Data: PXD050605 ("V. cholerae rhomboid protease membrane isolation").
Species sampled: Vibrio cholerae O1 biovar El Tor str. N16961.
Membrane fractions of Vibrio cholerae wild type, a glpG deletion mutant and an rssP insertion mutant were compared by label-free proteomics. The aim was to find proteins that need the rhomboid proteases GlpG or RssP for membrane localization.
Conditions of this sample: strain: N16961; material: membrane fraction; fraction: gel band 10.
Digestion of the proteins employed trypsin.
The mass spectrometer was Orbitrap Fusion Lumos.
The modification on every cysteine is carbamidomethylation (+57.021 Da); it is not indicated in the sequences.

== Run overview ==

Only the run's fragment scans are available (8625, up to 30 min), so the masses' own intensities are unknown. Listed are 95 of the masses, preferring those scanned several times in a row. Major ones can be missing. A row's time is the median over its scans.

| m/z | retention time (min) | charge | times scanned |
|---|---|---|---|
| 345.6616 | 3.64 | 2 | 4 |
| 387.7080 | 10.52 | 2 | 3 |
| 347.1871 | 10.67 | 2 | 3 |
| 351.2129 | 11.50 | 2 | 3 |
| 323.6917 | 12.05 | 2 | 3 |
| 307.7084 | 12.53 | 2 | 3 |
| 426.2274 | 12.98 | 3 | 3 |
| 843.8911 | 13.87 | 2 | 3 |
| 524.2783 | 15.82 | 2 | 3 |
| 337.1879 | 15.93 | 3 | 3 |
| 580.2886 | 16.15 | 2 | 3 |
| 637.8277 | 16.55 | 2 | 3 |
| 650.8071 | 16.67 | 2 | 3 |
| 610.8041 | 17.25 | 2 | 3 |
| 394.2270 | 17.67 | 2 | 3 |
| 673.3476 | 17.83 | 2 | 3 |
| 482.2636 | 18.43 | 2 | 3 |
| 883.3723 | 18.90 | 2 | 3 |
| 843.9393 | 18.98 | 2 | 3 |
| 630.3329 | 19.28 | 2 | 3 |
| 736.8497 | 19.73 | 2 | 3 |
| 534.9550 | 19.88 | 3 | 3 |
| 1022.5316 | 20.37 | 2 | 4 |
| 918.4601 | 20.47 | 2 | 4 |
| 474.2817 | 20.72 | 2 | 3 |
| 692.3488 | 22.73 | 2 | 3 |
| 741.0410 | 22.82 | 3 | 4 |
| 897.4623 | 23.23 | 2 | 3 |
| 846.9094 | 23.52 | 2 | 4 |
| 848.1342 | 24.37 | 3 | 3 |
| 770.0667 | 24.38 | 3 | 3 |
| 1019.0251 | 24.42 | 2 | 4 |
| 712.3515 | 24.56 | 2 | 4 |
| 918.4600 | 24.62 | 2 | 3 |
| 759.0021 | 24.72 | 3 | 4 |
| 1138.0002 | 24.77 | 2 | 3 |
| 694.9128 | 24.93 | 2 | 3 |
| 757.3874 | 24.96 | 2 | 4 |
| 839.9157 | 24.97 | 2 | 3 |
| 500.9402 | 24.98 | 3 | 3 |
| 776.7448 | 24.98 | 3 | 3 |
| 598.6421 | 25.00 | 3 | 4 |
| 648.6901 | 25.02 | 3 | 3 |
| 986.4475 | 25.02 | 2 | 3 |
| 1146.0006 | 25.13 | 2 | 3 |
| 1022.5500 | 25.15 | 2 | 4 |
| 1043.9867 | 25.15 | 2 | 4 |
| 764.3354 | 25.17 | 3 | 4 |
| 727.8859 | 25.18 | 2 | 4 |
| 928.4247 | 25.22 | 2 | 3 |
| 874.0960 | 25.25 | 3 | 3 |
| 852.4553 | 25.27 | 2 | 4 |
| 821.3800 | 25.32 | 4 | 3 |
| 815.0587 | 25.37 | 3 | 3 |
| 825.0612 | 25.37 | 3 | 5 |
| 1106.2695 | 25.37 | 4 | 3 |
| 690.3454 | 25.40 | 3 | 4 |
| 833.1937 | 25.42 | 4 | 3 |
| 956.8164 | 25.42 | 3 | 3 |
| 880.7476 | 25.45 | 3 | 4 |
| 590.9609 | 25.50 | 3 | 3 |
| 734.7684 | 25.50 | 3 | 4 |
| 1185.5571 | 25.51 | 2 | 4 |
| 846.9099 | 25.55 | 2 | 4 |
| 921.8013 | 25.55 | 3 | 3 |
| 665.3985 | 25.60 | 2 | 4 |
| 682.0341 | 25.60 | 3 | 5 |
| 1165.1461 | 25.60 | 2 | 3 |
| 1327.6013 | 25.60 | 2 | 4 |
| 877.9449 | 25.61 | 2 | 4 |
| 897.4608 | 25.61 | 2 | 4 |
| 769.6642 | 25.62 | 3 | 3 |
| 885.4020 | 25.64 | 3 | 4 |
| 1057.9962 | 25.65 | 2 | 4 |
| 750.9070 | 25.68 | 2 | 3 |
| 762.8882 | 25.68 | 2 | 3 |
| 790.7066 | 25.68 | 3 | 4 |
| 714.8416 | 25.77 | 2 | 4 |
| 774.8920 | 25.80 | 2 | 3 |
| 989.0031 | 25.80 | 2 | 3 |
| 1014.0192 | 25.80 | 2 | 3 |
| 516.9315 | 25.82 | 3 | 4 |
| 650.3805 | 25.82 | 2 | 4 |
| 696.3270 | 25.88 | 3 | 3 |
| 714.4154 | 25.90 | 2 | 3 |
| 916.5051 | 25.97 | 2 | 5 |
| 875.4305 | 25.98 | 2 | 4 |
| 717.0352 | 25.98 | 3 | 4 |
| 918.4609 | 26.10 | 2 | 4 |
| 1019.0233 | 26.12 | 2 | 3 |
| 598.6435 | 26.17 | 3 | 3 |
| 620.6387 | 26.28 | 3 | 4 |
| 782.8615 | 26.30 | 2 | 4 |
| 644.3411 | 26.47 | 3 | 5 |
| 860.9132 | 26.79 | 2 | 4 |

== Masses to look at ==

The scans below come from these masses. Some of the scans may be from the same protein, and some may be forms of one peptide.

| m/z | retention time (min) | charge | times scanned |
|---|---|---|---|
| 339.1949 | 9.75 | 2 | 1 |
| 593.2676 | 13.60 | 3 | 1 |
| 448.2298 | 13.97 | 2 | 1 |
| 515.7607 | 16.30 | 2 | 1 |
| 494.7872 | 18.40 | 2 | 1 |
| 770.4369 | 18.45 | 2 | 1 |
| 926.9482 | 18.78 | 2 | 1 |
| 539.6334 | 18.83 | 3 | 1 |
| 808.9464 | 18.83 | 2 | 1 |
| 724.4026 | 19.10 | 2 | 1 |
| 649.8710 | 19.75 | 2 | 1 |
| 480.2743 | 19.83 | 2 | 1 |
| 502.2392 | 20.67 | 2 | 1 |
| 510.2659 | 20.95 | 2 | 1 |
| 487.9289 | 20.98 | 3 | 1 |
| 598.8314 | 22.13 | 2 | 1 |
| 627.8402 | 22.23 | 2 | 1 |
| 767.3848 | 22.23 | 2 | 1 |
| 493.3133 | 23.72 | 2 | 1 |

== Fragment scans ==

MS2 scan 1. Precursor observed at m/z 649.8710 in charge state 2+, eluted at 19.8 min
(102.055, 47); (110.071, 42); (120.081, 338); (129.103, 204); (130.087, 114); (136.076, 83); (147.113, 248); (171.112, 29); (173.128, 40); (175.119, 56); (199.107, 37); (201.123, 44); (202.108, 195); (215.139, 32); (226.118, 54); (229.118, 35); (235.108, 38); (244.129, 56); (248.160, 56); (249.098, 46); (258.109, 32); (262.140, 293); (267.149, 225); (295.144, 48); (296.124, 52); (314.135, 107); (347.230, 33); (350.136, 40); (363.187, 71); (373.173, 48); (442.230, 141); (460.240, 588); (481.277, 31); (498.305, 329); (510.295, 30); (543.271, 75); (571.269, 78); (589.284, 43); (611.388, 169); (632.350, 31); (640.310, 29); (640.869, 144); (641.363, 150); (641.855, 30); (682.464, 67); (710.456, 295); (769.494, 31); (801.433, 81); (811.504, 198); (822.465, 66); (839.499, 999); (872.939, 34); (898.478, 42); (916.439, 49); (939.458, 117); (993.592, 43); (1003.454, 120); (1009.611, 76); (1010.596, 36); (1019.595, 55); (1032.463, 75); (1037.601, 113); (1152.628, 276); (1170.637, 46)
Suggested sequence: RLIDIVEPTDK (confident, 99%)
Source protein: Small ribosomal subunit protein uS10 (rpsJ, Q9KNY3)
Ion assignments: 102.055 -> imm E, 129.103 -> y1-18, 130.087 -> y1-17, 147.113 -> y1, 171.112 -> internal PT-28, 199.107 -> internal PT, 201.123 -> internal ID-28, 229.118 -> internal ID, 244.129 -> y2-18, 262.140 -> y2, 295.144 -> y5(2+), 296.124 -> internal PTD-18, 314.135 -> internal PTD, 363.187 -> y3, 442.230 -> y4-18, 460.240 -> y4, 481.277 -> b4-17, 498.305 -> b4, 510.295 -> b9-18(2+), 571.269 -> y5-18, 589.284 -> y5, 611.388 -> b5, 640.869 -> precursor-18(2+), 641.363 -> precursor-17(2+), 682.464 -> a6, 710.456 -> b6, 801.433 -> y7, 811.504 -> a7, 822.465 -> b7-17, 839.499 -> b7, 1009.611 -> a9, 1019.595 -> b9-18, 1037.601 -> b9, 1152.628 -> b10

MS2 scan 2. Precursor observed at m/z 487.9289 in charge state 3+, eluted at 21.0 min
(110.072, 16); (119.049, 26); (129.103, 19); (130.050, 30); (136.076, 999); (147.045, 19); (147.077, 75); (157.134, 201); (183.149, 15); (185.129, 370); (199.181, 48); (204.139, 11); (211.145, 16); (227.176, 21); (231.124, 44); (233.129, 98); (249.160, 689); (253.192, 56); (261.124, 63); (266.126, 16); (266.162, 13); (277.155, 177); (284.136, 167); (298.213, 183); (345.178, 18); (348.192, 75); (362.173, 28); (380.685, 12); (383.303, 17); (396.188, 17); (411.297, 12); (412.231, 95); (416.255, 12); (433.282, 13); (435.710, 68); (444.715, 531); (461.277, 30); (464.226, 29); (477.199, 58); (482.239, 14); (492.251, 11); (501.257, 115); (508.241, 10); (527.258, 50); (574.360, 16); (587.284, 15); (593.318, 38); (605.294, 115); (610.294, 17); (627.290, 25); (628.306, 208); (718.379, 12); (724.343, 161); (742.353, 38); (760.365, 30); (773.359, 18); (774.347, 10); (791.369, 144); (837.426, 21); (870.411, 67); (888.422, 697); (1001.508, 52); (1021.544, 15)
Suggested sequence: YLALLPYTDKHQ (confident, 99%)
Source protein: Small ribosomal subunit protein bS18 (rpsR, Q9KUZ0)
Ion assignments: 110.072 -> imm H, 130.050 -> y1-17, 136.076 -> imm Y, 147.077 -> y1, 157.134 -> internal LA-28, 183.149 -> internal LP-28, 185.129 -> internal LA, 199.181 -> internal LL-28, 211.145 -> internal LP, 227.176 -> internal LL, 233.129 -> internal PY-28, 249.160 -> a2, 261.124 -> internal PY, 266.126 -> y2-18, 266.162 -> internal KH, 277.155 -> b2, 284.136 -> y2, 298.213 -> internal LAL, 345.178 -> internal TDK, 348.192 -> b3, 362.173 -> internal PYT, 396.188 -> y6(2+), 411.297 -> internal LALL, 412.231 -> y3, 433.282 -> a4, 435.710 -> y7-18(2+), 444.715 -> y7(2+), 461.277 -> b4, 477.199 -> internal PYTD, 482.239 -> internal TDKH, 492.251 -> y8-18(2+), 501.257 -> y8(2+), 508.241 -> internal YTDK, 527.258 -> y4, 574.360 -> b5, 593.318 -> y10(2+), 605.294 -> internal PYTDK, 610.294 -> y5-18, 628.306 -> y5, 742.353 -> internal PYTDKH, 773.359 -> y6-18, 774.347 -> y6-17, 791.369 -> y6, 870.411 -> y7-18, 888.422 -> y7, 1001.508 -> y8

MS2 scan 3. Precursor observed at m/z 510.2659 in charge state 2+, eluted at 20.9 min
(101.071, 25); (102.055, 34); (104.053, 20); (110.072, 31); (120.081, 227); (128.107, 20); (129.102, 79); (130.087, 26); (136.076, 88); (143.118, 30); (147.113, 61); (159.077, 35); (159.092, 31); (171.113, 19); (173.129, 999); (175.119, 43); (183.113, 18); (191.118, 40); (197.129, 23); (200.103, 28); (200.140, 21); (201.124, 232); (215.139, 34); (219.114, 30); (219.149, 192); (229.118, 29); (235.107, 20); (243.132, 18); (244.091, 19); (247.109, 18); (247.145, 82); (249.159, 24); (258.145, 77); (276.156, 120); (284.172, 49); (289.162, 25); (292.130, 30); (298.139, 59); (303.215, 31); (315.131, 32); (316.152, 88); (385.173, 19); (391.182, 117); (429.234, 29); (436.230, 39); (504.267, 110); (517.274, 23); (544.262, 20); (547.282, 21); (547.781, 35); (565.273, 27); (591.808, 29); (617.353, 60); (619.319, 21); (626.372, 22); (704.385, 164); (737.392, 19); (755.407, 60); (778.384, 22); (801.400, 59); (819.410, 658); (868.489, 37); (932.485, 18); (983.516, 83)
Suggested sequence: SLDSLLDEK (confident, 99%)
Source protein: RNA polymerase sigma factor (VC_1045, Q9KT60)
Ion assignments: 102.055 -> imm E, 129.102 -> y1-18, 130.087 -> y1-17, 147.113 -> y1, 173.129 -> a2, 183.113 -> b2-18, 201.124 -> b2, 229.118 -> internal LD, 258.145 -> y2-18, 276.156 -> y2, 298.139 -> b3-18, 316.152 -> b3, 385.173 -> b4-18, 391.182 -> y3, 429.234 -> internal LDSL, 504.267 -> y4, 617.353 -> y5, 704.385 -> y6, 801.400 -> y7-18, 819.410 -> y7

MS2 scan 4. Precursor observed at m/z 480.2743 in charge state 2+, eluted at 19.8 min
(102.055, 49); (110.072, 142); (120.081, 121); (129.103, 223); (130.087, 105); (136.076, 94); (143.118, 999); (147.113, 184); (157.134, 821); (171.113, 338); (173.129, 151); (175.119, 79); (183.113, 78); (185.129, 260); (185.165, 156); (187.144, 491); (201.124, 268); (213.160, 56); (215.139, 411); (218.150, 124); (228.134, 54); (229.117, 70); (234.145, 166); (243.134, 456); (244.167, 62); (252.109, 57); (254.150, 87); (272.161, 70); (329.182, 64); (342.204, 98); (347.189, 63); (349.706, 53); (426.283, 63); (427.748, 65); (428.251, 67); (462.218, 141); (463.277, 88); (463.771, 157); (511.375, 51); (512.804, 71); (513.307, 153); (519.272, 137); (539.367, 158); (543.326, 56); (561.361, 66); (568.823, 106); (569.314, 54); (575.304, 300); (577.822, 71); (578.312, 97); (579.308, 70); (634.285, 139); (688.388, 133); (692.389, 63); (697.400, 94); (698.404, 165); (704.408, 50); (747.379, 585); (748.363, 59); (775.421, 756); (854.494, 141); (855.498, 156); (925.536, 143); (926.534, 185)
Suggested sequence: ALSLLDEAK (confident, 99%)
Source protein: Maltose operon periplasmic protein, putative (VC_A1027, Q9KKS3)
Ion assignments: 102.055 -> imm E, 129.103 -> y1-18, 130.087 -> y1-17, 147.113 -> y1, 157.134 -> a2, 185.129 -> b2, 201.124 -> y2-17, 218.150 -> y2, 244.167 -> a3, 254.150 -> b3-18, 272.161 -> b3, 329.182 -> y3-18, 342.204 -> internal LLD, 347.189 -> y3, 462.218 -> y4, 575.304 -> y5, 688.388 -> y6, 775.421 -> y7

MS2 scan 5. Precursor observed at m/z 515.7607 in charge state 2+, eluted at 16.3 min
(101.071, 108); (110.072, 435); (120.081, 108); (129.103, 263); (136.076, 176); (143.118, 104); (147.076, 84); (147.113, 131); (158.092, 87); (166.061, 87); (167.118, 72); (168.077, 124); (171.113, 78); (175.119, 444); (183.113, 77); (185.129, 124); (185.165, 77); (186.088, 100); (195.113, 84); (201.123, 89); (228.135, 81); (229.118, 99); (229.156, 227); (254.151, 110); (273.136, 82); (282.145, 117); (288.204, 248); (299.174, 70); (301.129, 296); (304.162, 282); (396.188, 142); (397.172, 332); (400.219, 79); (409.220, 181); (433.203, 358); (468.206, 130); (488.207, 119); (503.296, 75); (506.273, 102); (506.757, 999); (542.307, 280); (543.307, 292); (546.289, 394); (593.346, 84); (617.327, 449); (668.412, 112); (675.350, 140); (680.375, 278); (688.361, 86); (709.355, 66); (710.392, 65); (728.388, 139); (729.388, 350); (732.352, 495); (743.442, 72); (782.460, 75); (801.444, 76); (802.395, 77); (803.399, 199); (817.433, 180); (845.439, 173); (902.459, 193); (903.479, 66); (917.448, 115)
Suggested sequence: QGLDAIEER (confident, 99%)
Source protein: Cell division protein FtsB (ftsB, Q9KUJ3)
Ion assignments: 101.071 -> a1, 143.118 -> internal GL-28, 158.092 -> a2, 168.077 -> b2-18, 171.113 -> internal GL, 175.119 -> y1, 185.129 -> internal AI, 186.088 -> b2, 201.123 -> internal LD-28, 229.118 -> internal LD, 282.145 -> b3-17, 299.174 -> b3, 304.162 -> y2, 396.188 -> b4-18, 397.172 -> b4-17, 433.203 -> y3, 468.206 -> b5-17, 506.757 -> precursor-18(2+), 546.289 -> y4, 617.327 -> y5, 709.355 -> b7-18, 732.352 -> y6, 845.439 -> y7, 902.459 -> y8

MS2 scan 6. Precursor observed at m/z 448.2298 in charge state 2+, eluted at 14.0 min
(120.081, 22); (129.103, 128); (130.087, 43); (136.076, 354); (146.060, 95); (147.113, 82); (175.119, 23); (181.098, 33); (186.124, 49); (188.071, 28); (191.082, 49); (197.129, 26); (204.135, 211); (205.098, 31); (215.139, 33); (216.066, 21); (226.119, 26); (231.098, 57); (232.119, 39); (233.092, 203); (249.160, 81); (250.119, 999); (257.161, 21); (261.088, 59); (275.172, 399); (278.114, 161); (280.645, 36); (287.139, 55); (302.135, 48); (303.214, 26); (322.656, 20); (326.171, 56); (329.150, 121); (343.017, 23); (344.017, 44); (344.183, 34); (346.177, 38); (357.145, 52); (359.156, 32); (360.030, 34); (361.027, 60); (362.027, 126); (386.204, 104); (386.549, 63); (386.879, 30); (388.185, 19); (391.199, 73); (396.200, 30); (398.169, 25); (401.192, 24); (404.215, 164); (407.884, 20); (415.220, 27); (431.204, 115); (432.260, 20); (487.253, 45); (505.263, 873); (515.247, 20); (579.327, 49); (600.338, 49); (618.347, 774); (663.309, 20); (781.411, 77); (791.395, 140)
Suggested sequence: NYITEAGK (confident, 99%)
Source protein: Small ribosomal subunit protein bS18 (rpsR, Q9KUZ0)
Ion assignments: 129.103 -> y1-18, 130.087 -> y1-17, 136.076 -> imm Y, 147.113 -> y1, 186.124 -> y2-18, 197.129 -> internal IT-18, 204.135 -> y2, 215.139 -> internal IT, 231.098 -> internal TE, 250.119 -> a2, 257.161 -> y3-18, 261.088 -> b2-17, 275.172 -> y3, 278.114 -> b2, 302.135 -> internal TEA, 326.171 -> internal ITE-18, 344.183 -> internal ITE, 359.156 -> internal TEAG, 386.204 -> y4-18, 391.199 -> b3, 404.215 -> y4, 415.220 -> internal ITEA, 487.253 -> y5-18, 505.263 -> y5, 600.338 -> y6-18, 618.347 -> y6, 781.411 -> y7

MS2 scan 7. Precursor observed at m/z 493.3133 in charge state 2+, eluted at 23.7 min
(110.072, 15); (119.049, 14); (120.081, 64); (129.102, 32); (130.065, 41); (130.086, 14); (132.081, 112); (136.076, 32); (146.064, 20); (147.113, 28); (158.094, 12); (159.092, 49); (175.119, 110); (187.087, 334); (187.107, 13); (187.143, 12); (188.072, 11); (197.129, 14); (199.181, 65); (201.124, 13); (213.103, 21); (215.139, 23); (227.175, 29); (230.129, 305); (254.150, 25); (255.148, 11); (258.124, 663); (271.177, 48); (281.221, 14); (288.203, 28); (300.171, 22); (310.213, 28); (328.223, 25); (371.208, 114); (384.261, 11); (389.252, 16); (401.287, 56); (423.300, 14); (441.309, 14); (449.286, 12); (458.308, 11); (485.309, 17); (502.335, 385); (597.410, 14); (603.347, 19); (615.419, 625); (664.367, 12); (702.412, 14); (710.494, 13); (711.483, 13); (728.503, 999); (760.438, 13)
Suggested sequence: AWLITILR (confident, 99%)
Source protein: RNA polymerase sigma factor (VC_1045, Q9KT60)
Ion assignments: 158.094 -> y1-17, 159.092 -> imm W, 175.119 -> y1, 187.143 -> internal IT-28, 197.129 -> internal IT-18, 199.181 -> internal LI-28, 215.139 -> internal IT, 227.175 -> internal LI, 230.129 -> a2, 258.124 -> b2, 271.177 -> y2-17, 288.203 -> y2, 300.171 -> internal WL, 310.213 -> internal LIT-18, 328.223 -> internal LIT, 371.208 -> b3, 384.261 -> y3-17, 401.287 -> y3, 441.309 -> internal LITI, 449.286 -> y7-17(2+), 485.309 -> y4-17, 502.335 -> y4, 597.410 -> y5-18, 615.419 -> y5, 710.494 -> y6-18, 711.483 -> y6-17, 728.503 -> y6

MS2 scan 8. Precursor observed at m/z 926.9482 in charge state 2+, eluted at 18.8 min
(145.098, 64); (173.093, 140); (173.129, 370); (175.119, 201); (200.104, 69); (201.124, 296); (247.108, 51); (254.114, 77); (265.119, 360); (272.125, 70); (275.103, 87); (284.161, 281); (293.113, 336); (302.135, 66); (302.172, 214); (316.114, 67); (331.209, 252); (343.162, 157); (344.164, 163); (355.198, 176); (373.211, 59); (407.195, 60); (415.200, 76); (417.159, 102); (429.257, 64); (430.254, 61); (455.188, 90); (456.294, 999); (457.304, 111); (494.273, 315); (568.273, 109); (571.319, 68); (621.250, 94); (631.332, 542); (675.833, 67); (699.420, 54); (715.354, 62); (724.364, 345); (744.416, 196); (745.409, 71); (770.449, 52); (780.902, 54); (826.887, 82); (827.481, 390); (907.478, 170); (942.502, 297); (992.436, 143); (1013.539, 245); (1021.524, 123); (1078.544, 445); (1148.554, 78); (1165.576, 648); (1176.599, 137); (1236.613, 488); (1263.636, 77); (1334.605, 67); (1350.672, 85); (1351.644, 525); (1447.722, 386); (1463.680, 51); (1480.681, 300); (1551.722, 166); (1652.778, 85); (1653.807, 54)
Suggested sequence: SLTAEDASGNYIHYGVR (confident, 99%)
Source protein: Transketolase 1 (tkt1, Q9KUP2) (or a close relative)
Ion assignments: 145.098 -> internal TA-28, 173.093 -> internal TA, 173.129 -> a2, 175.119 -> y1, 201.124 -> b2, 284.161 -> b3-18, 302.135 -> internal TAE, 302.172 -> b3, 316.114 -> internal AED, 331.209 -> y3, 355.198 -> b4-18, 373.211 -> b4, 417.159 -> internal TAED, 494.273 -> y4, 631.332 -> y5, 744.416 -> y6, 826.887 -> y15(2+), 907.478 -> y7, 1021.524 -> y8, 1078.544 -> y9, 1148.554 -> y10-17, 1165.576 -> y10, 1236.613 -> y11, 1334.605 -> y12-17, 1351.644 -> y12, 1480.681 -> y13, 1551.722 -> y14, 1652.778 -> y15
Likely interfering peptide: EYLPSSYANGAKDPIAR, charge 2, m/z 926.46; its peaks: 293.113 -> b2, 456.294 -> y4, 571.319 -> y5, 699.420 -> y6, 770.449 -> y7

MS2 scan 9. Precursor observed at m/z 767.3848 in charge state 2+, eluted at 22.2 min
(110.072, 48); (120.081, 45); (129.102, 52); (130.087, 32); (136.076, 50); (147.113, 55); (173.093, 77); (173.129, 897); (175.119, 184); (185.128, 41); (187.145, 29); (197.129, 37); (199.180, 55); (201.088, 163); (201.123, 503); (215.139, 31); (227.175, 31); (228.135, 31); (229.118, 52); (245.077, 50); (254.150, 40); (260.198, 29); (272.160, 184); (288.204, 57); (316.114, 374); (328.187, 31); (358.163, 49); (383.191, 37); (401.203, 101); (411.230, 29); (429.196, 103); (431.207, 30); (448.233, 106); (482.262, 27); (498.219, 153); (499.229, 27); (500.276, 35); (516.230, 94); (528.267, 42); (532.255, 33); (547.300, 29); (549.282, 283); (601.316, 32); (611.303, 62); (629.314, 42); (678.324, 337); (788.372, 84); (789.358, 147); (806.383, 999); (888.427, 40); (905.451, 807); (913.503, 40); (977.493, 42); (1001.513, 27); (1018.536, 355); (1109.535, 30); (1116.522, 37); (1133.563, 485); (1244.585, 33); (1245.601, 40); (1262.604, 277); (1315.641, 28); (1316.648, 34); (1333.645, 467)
Suggested sequence: SIAEDLVQETCLR (confident, 99%)
Source protein: RNA polymerase sigma factor (VC_1045, Q9KT60)
Ion assignments: 173.093 -> internal AE-28, 173.129 -> a2, 175.119 -> y1, 185.128 -> internal IA, 201.088 -> internal AE, 201.123 -> b2, 228.135 -> internal VQ, 229.118 -> internal DL, 245.077 -> internal ED, 254.150 -> b3-18, 272.160 -> b3, 288.204 -> y2, 316.114 -> internal AED, 328.187 -> internal DLV, 358.163 -> internal EDL, 383.191 -> b4-18, 401.203 -> b4, 429.196 -> internal IAED, 431.207 -> y3-17, 448.233 -> y3, 498.219 -> b5-18, 516.230 -> b5, 532.255 -> y4-17, 549.282 -> y4, 601.316 -> a6, 611.303 -> b6-18, 629.314 -> b6, 678.324 -> y5, 788.372 -> y6-18, 789.358 -> y6-17, 806.383 -> y6, 888.427 -> y7-17, 905.451 -> y7, 1001.513 -> y8-17, 1018.536 -> y8, 1133.563 -> y9, 1244.585 -> y10-18, 1262.604 -> y10, 1315.641 -> y11-18, 1316.648 -> y11-18 isotope, 1333.645 -> y11

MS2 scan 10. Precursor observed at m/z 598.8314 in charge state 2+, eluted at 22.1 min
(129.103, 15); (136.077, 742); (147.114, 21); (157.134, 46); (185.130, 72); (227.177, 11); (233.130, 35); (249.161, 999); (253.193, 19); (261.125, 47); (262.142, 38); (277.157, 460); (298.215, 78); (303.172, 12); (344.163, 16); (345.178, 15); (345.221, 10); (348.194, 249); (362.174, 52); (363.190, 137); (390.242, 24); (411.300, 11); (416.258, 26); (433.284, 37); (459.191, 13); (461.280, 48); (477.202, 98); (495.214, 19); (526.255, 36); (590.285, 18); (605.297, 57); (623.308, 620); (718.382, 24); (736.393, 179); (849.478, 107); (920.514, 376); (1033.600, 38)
Relative to scan 2, this peptide measures about 265.12 Da lighter. Recurring here: scan 2's b2, b3 and b4. Moved by the same mass: that scan's y3 to 147.114 (y1 here), y4 to 262.142 (y2 here), y5 to 363.190 (y3 here), y6 to 526.255 (y4 here), y7 to 623.308 (y5 here).
Suggested sequence: YLALLPYTDK (confident, 99%)
Source protein: Small ribosomal subunit protein bS18 (rpsR, Q9KUZ0)
Ion assignments: 129.103 -> y1-18, 136.077 -> imm Y, 147.114 -> y1, 157.134 -> internal LA-28, 185.130 -> internal LA, 227.177 -> internal LL, 233.130 -> internal PY-28, 249.161 -> a2, 261.125 -> internal PY, 262.142 -> y2, 277.157 -> b2, 298.215 -> internal LAL, 344.163 -> internal PYT-18, 345.178 -> y3-18, 348.194 -> b3, 362.174 -> internal PYT, 363.190 -> y3, 411.300 -> internal LALL, 433.284 -> a4, 461.280 -> b4, 477.202 -> internal PYTD, 526.255 -> y4, 605.297 -> y5-18, 623.308 -> y5, 718.382 -> y6-18, 736.393 -> y6, 849.478 -> y7, 920.514 -> y8, 1033.600 -> y9

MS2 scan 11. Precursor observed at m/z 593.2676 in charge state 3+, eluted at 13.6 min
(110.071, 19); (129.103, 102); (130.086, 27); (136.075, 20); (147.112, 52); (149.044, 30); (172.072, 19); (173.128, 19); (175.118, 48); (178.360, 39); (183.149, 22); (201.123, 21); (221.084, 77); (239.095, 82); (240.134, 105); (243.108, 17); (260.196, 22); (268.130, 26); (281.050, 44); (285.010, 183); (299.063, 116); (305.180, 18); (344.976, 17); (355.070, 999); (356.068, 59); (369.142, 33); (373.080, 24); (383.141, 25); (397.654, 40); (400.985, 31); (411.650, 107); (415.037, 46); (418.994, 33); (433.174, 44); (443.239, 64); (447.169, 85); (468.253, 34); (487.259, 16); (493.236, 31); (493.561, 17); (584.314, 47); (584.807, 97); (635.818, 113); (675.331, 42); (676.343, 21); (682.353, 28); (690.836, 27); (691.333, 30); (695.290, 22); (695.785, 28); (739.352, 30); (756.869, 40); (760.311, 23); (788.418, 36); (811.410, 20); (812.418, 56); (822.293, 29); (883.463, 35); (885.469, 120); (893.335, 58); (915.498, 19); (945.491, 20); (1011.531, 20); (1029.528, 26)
Suggested sequence: AGSHDCHGAPLGNDEIK (confident, 99%)
Source protein: Transketolase 1 (tkt1, Q9KUP2) (or a close relative)
Ion assignments: 110.071 -> imm H, 129.103 -> y1-18, 130.086 -> y1-17, 147.112 -> y1, 260.196 -> y2, 383.141 -> b7(2+), 411.650 -> b8(2+), 443.239 -> y8(2+), 447.169 -> b9(2+), 675.331 -> y6, 695.290 -> b14(2+), 788.418 -> y7, 822.293 -> b8, 885.469 -> y8, 893.335 -> b9

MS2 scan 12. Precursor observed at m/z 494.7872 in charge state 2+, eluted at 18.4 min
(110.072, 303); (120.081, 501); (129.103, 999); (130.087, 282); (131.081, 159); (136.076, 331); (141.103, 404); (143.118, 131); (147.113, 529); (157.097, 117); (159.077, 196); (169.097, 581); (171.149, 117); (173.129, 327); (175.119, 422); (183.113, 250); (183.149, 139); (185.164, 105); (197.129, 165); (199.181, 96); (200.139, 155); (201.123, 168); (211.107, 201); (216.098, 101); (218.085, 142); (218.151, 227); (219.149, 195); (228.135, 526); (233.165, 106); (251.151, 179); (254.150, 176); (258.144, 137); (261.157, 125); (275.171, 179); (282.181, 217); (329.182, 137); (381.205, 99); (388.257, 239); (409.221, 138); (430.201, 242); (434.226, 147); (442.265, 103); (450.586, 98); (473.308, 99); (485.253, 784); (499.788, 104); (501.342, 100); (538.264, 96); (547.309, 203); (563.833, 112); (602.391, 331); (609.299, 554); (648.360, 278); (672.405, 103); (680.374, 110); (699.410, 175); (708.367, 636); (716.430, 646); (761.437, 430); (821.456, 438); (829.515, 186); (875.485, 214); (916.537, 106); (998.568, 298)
Suggested sequence: LNLTLSEAK (confident, 99%)
Source protein: diguanylate cyclase (VC_0900, Q9KTK2)
Ion assignments: 129.103 -> y1-18, 130.087 -> y1-17, 147.113 -> y1, 200.139 -> a2, 201.123 -> y2-17, 211.107 -> b2-17, 218.151 -> y2, 228.135 -> b2, 329.182 -> y3-18, 434.226 -> y4, 442.265 -> b4, 547.309 -> y5, 648.360 -> y6, 761.437 -> y7, 875.485 -> y8

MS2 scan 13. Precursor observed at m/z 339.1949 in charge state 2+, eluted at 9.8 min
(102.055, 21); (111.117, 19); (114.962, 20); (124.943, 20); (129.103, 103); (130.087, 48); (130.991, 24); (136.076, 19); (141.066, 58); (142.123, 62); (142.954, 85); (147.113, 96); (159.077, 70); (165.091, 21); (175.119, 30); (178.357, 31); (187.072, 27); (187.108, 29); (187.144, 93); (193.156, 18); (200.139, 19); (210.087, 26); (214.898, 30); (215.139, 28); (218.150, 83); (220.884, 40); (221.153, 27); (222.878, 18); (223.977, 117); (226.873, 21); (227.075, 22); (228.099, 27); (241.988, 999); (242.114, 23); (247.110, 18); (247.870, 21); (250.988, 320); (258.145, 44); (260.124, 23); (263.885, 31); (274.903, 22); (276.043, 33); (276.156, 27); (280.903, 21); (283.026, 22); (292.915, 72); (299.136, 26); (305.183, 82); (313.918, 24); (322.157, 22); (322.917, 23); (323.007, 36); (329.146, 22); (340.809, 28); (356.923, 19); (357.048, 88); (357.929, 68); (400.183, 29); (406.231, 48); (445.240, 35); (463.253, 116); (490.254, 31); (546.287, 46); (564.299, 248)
Suggested sequence: ITGTSAK (confident, 99%)
Source protein: Small ribosomal subunit protein bS18 (rpsR, Q9KUZ0)
Ion assignments: 129.103 -> y1-18, 130.087 -> y1-17, 147.113 -> y1, 187.144 -> a2, 200.139 -> y2-18, 215.139 -> b2, 218.150 -> y2, 242.114 -> internal TGT-18, 260.124 -> internal TGT, 305.183 -> y3, 406.231 -> y4, 445.240 -> y5-18, 463.253 -> y5, 546.287 -> y6-18, 564.299 -> y6

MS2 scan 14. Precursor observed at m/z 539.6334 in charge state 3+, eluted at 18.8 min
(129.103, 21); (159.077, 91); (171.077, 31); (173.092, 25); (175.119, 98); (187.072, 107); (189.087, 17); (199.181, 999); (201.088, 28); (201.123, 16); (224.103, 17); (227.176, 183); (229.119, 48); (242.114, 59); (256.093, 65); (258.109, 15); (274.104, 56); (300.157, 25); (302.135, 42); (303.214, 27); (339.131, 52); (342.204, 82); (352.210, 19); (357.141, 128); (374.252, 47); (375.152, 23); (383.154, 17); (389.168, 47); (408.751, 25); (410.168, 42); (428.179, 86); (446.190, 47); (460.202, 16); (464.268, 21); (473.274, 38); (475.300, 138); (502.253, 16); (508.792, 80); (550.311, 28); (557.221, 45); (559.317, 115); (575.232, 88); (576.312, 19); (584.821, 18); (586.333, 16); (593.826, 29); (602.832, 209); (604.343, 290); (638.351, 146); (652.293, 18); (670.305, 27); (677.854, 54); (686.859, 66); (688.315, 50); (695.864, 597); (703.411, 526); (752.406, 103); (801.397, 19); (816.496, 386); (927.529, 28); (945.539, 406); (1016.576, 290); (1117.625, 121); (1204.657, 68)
Suggested sequence: LIDASTAEIVETAKR (confident, 99%)
Source protein: Small ribosomal subunit protein uS10 (rpsJ, Q9KNY3)
Ion assignments: 159.077 -> internal AS, 171.077 -> internal ST-18, 173.092 -> internal TA, 175.119 -> y1, 187.072 -> internal DA, 189.087 -> internal ST, 199.181 -> a2, 201.088 -> internal AE, 201.123 -> internal ID-28, 227.176 -> b2, 229.119 -> internal ID, 256.093 -> internal DAS-18, 274.104 -> internal DAS, 300.157 -> internal IDA, 302.135 -> internal TAE, 303.214 -> y2, 342.204 -> b3, 352.210 -> y6(2+), 374.252 -> y3, 375.152 -> internal DAST, 389.168 -> internal STAE, 408.751 -> y7(2+), 464.268 -> y8-18(2+), 473.274 -> y8(2+), 475.300 -> y4, 508.792 -> y9(2+), 550.311 -> y10-18(2+), 559.317 -> y10(2+), 586.333 -> y5-18, 593.826 -> y11-18(2+), 602.832 -> y11(2+), 604.343 -> y5, 638.351 -> y12(2+), 686.859 -> y13-18(2+), 695.864 -> y13(2+), 703.411 -> y6, 752.406 -> y14(2+), 801.397 -> b8, 816.496 -> y7, 927.529 -> y8-18, 945.539 -> y8, 1016.576 -> y9, 1117.625 -> y10, 1204.657 -> y11

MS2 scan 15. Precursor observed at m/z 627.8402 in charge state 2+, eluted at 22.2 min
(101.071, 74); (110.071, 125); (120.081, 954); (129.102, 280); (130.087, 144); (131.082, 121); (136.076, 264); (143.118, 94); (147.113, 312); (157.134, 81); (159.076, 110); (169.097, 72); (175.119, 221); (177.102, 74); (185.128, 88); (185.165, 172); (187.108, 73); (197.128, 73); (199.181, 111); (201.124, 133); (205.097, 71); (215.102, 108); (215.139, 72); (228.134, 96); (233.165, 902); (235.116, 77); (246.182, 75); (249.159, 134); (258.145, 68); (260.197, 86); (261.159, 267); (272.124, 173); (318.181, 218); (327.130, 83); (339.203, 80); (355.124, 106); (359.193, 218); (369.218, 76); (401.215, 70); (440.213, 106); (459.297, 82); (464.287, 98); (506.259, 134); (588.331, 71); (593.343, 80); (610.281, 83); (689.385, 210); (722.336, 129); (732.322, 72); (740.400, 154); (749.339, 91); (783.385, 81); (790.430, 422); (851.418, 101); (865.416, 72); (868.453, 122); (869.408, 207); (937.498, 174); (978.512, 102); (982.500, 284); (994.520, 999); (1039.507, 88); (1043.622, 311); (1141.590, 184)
Suggested sequence: LFGFTTENVVK (confident, 99%)
Source protein: Transketolase 1 (tkt1, Q9KUP2) (or a close relative)
Ion assignments: 120.081 -> imm F, 129.102 -> y1-18, 130.087 -> y1-17, 147.113 -> y1, 177.102 -> internal FG-28, 205.097 -> internal FG, 233.165 -> a2, 246.182 -> y2, 261.159 -> b2, 318.181 -> b3, 459.297 -> y4, 588.331 -> y5, 689.385 -> y6, 790.430 -> y7, 937.498 -> y8, 994.520 -> y9, 1141.590 -> y10

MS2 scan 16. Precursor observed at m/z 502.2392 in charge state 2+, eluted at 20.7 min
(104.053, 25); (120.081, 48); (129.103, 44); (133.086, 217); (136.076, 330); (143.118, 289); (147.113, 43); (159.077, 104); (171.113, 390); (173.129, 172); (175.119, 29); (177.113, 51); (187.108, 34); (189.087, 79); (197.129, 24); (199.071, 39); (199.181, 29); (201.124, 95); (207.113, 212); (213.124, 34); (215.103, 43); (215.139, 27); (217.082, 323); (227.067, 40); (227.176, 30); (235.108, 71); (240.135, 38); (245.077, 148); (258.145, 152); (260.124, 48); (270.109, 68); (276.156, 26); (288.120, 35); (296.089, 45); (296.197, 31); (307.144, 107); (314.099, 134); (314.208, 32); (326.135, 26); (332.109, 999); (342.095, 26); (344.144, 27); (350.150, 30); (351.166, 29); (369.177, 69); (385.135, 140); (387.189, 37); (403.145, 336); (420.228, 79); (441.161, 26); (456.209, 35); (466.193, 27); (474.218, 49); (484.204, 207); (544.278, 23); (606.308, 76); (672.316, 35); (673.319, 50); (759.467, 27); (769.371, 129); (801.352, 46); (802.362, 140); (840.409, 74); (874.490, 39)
Suggested sequence: YAYWLCK (confident, 99%)
Source protein: RNA polymerase sigma factor (VC_1045, Q9KT60)
Ion assignments: 129.103 -> y1-18, 136.076 -> imm Y, 147.113 -> y1, 207.113 -> a2, 235.108 -> b2, 307.144 -> y2, 420.228 -> y3, 606.308 -> y4, 769.371 -> y5, 840.409 -> y6

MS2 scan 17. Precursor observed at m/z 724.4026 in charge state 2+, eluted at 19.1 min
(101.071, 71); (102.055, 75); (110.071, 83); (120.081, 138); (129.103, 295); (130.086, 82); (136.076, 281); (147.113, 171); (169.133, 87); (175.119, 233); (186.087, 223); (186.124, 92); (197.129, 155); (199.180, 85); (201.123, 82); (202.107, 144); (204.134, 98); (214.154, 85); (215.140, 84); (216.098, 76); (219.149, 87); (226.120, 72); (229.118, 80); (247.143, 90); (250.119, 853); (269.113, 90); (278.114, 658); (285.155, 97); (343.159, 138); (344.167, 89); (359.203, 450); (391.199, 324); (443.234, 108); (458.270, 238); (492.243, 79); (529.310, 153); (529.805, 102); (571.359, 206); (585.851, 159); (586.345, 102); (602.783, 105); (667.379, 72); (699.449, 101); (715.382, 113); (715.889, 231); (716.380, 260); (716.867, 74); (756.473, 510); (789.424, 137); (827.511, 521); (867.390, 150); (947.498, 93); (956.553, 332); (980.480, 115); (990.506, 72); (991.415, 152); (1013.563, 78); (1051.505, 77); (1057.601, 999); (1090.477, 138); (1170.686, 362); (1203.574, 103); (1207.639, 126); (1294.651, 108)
Compared with scan 6, this peptide measures about 552.35 Da heavier. The peaks in common include scan 6's b2 and b3. Shifted by that mass: scan 6's y1 to 699.449 (y6 here), y2 to 756.473 (y7 here), y3 to 827.511 (y8 here), y4 to 956.553 (y9 here), y5 to 1057.601 (y10 here).
Suggested sequence: NYITEAGKIVPSR (probable, 90%)
Source protein: Small ribosomal subunit protein bS18 (rpsR, Q9KUZ0)
Ion assignments: 102.055 -> imm E, 136.076 -> imm Y, 169.133 -> internal VP-28, 175.119 -> y1, 186.124 -> internal GK, 197.129 -> internal VP, 215.140 -> internal IT, 250.119 -> a2, 278.114 -> b2, 359.203 -> y3, 391.199 -> b3, 458.270 -> y4, 492.243 -> b4, 529.310 -> y10(2+), 571.359 -> y5, 585.851 -> y11(2+), 667.379 -> y12(2+), 699.449 -> y6, 715.889 -> precursor-17(2+), 756.473 -> y7, 827.511 -> y8, 956.553 -> y9, 1057.601 -> y10, 1170.686 -> y11

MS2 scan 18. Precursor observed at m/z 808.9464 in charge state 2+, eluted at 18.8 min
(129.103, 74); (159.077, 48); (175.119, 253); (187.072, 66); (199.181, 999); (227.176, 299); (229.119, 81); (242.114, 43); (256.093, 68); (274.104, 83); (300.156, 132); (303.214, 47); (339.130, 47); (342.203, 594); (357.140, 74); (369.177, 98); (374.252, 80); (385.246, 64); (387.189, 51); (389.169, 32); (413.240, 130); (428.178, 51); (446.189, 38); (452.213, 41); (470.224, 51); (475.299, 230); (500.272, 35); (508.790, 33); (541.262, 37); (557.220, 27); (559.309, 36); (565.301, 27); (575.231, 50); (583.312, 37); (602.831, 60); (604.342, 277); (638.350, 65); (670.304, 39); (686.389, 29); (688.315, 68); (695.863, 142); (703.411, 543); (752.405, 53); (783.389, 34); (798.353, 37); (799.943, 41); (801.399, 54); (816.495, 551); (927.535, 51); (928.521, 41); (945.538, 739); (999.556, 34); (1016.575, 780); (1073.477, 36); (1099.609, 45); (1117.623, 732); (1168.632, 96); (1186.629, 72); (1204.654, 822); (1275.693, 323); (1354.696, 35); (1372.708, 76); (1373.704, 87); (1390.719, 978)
Same neutral mass as scan 14, at another charge and at about the same time. Shared peaks include that scan's y9, y9(2+), y10, y11, y11(2+), y12(2+), y13(2+) and y14(2+).
Suggested sequence: LIDASTAEIVETAKR (confident, 99%)
Source protein: Small ribosomal subunit protein uS10 (rpsJ, Q9KNY3)
Ion assignments: 159.077 -> internal AS, 175.119 -> y1, 187.072 -> internal DA, 199.181 -> a2, 227.176 -> b2, 229.119 -> internal ID, 256.093 -> internal DAS-18, 274.104 -> internal DAS, 300.156 -> internal IDA, 303.214 -> y2, 342.203 -> b3, 374.252 -> y3, 385.246 -> a4, 387.189 -> internal IDAS, 389.169 -> internal STAE, 413.240 -> b4, 475.299 -> y4, 500.272 -> b5, 508.790 -> y9(2+), 583.312 -> b6-18, 602.831 -> y11(2+), 604.342 -> y5, 638.350 -> y12(2+), 686.389 -> y6-17, 695.863 -> y13(2+), 703.411 -> y6, 752.405 -> y14(2+), 783.389 -> b8-18, 799.943 -> precursor-18(2+), 801.399 -> b8, 816.495 -> y7, 927.535 -> y8-18, 945.538 -> y8, 999.556 -> y9-17, 1016.575 -> y9, 1099.609 -> y10-18, 1117.623 -> y10, 1204.654 -> y11, 1275.693 -> y12, 1372.708 -> y13-18, 1373.704 -> y13-17, 1390.719 -> y13

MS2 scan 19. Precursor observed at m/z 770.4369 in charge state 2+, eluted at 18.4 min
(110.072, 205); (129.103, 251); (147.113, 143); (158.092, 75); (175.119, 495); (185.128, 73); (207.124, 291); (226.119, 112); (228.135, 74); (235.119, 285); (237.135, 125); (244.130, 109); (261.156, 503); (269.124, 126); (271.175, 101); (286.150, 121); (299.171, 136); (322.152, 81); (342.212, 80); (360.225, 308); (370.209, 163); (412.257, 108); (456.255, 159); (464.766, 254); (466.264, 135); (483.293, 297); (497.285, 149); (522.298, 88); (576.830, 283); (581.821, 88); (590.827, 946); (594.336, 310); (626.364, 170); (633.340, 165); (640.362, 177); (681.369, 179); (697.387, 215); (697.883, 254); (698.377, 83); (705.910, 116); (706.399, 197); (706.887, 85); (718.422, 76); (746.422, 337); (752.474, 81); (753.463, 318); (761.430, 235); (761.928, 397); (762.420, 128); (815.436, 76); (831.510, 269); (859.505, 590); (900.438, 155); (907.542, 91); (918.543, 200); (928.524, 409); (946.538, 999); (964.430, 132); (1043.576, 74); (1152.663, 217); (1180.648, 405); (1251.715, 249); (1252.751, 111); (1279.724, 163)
Suggested sequence: ERFTVLISPHVNK (confident, 99%)
Source protein: Small ribosomal subunit protein uS10 (rpsJ, Q9KNY3)
Ion assignments: 110.072 -> imm H, 129.103 -> y1-18, 147.113 -> y1, 207.124 -> internal PH-28, 235.119 -> internal PH, 237.135 -> internal HV, 244.130 -> y2-17, 261.156 -> y2, 269.124 -> b2-17, 286.150 -> b2, 322.152 -> internal SPH, 342.212 -> y3-18, 360.225 -> y3, 464.766 -> b8-18(2+), 497.285 -> y4, 522.298 -> b9(2+), 581.821 -> b10-18(2+), 590.827 -> b10(2+), 594.336 -> y5, 633.340 -> b5, 640.362 -> b11(2+), 681.369 -> y6, 697.387 -> b12(2+), 697.883 -> b12(2+) isotope, 705.910 -> y12(2+), 718.422 -> a6, 746.422 -> b6, 761.430 -> precursor-18(2+), 761.928 -> precursor-17(2+), 831.510 -> a7, 859.505 -> b7, 907.542 -> y8, 918.543 -> a8, 928.524 -> b8-18, 946.538 -> b8, 1180.648 -> b10, 1251.715 -> a11, 1279.724 -> b11

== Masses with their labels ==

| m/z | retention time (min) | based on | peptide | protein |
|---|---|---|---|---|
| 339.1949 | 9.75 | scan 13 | ITGTSAK | rpsR |
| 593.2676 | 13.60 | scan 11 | AGSHDCHGAPLGNDEIK | tkt1 (or a close relative) |
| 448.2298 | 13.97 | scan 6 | NYITEAGK | rpsR |
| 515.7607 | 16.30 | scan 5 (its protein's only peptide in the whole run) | QGLDAIEER | ftsB (rests on one peptide) |
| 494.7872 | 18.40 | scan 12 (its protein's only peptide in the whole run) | LNLTLSEAK | diguanylate cyclase (Q9KTK2) (rests on one peptide) |
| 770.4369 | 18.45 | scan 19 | ERFTVLISPHVNK | rpsJ |
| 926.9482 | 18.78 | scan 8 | SLTAEDASGNYIHYGVR | tkt1 (or a close relative) |
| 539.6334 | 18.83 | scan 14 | LIDASTAEIVETAKR | rpsJ |
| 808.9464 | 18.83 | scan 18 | LIDASTAEIVETAKR | rpsJ |
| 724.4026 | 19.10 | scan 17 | NYITEAGKIVPSR | rpsR |
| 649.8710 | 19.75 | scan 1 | RLIDIVEPTDK | rpsJ |
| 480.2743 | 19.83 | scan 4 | ALSLLDEAK | Maltose operon periplasmic protein, putative (Q9KKS3) |
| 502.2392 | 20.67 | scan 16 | YAYWLCK | RNA polymerase sigma factor (Q9KT60) |
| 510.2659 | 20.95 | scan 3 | SLDSLLDEK | RNA polymerase sigma factor (Q9KT60) |
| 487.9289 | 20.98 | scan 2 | YLALLPYTDKHQ | rpsR |
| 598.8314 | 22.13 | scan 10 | YLALLPYTDK | rpsR |
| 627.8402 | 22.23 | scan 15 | LFGFTTENVVK | tkt1 (or a close relative) |
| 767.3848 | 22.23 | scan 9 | SIAEDLVQETCLR | RNA polymerase sigma factor (Q9KT60) |
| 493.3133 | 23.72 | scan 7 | AWLITILR | RNA polymerase sigma factor (Q9KT60) |

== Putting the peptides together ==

- Scans 1, 14, 18 and 19: 3 peptides of Small ribosomal subunit protein uS10 (rpsJ, Q9KNY3). These scans cover residues 17-31, 47-59 and 72-82 of its 103 residues.
- Scans 2, 6, 10, 13 and 17: 5 peptides of Small ribosomal subunit protein bS18 (rpsR, Q9KUZ0). These scans cover residues 31-50 and 64-75 of its 75 residues.
- Scans 3, 7, 9 and 16: 4 peptides of RNA polymerase sigma factor (VC_1045, Q9KT60). These scans cover residues 41-47, 50-62, 66-74 and 78-85 of its 188 residues.
- Scans 8, 11 and 15: 3 peptides of Transketolase 1 (tkt1, Q9KUP2). These scans cover residues 255-271, 395-411 and 648-658 of its 665 residues. Each could also come from a close relative.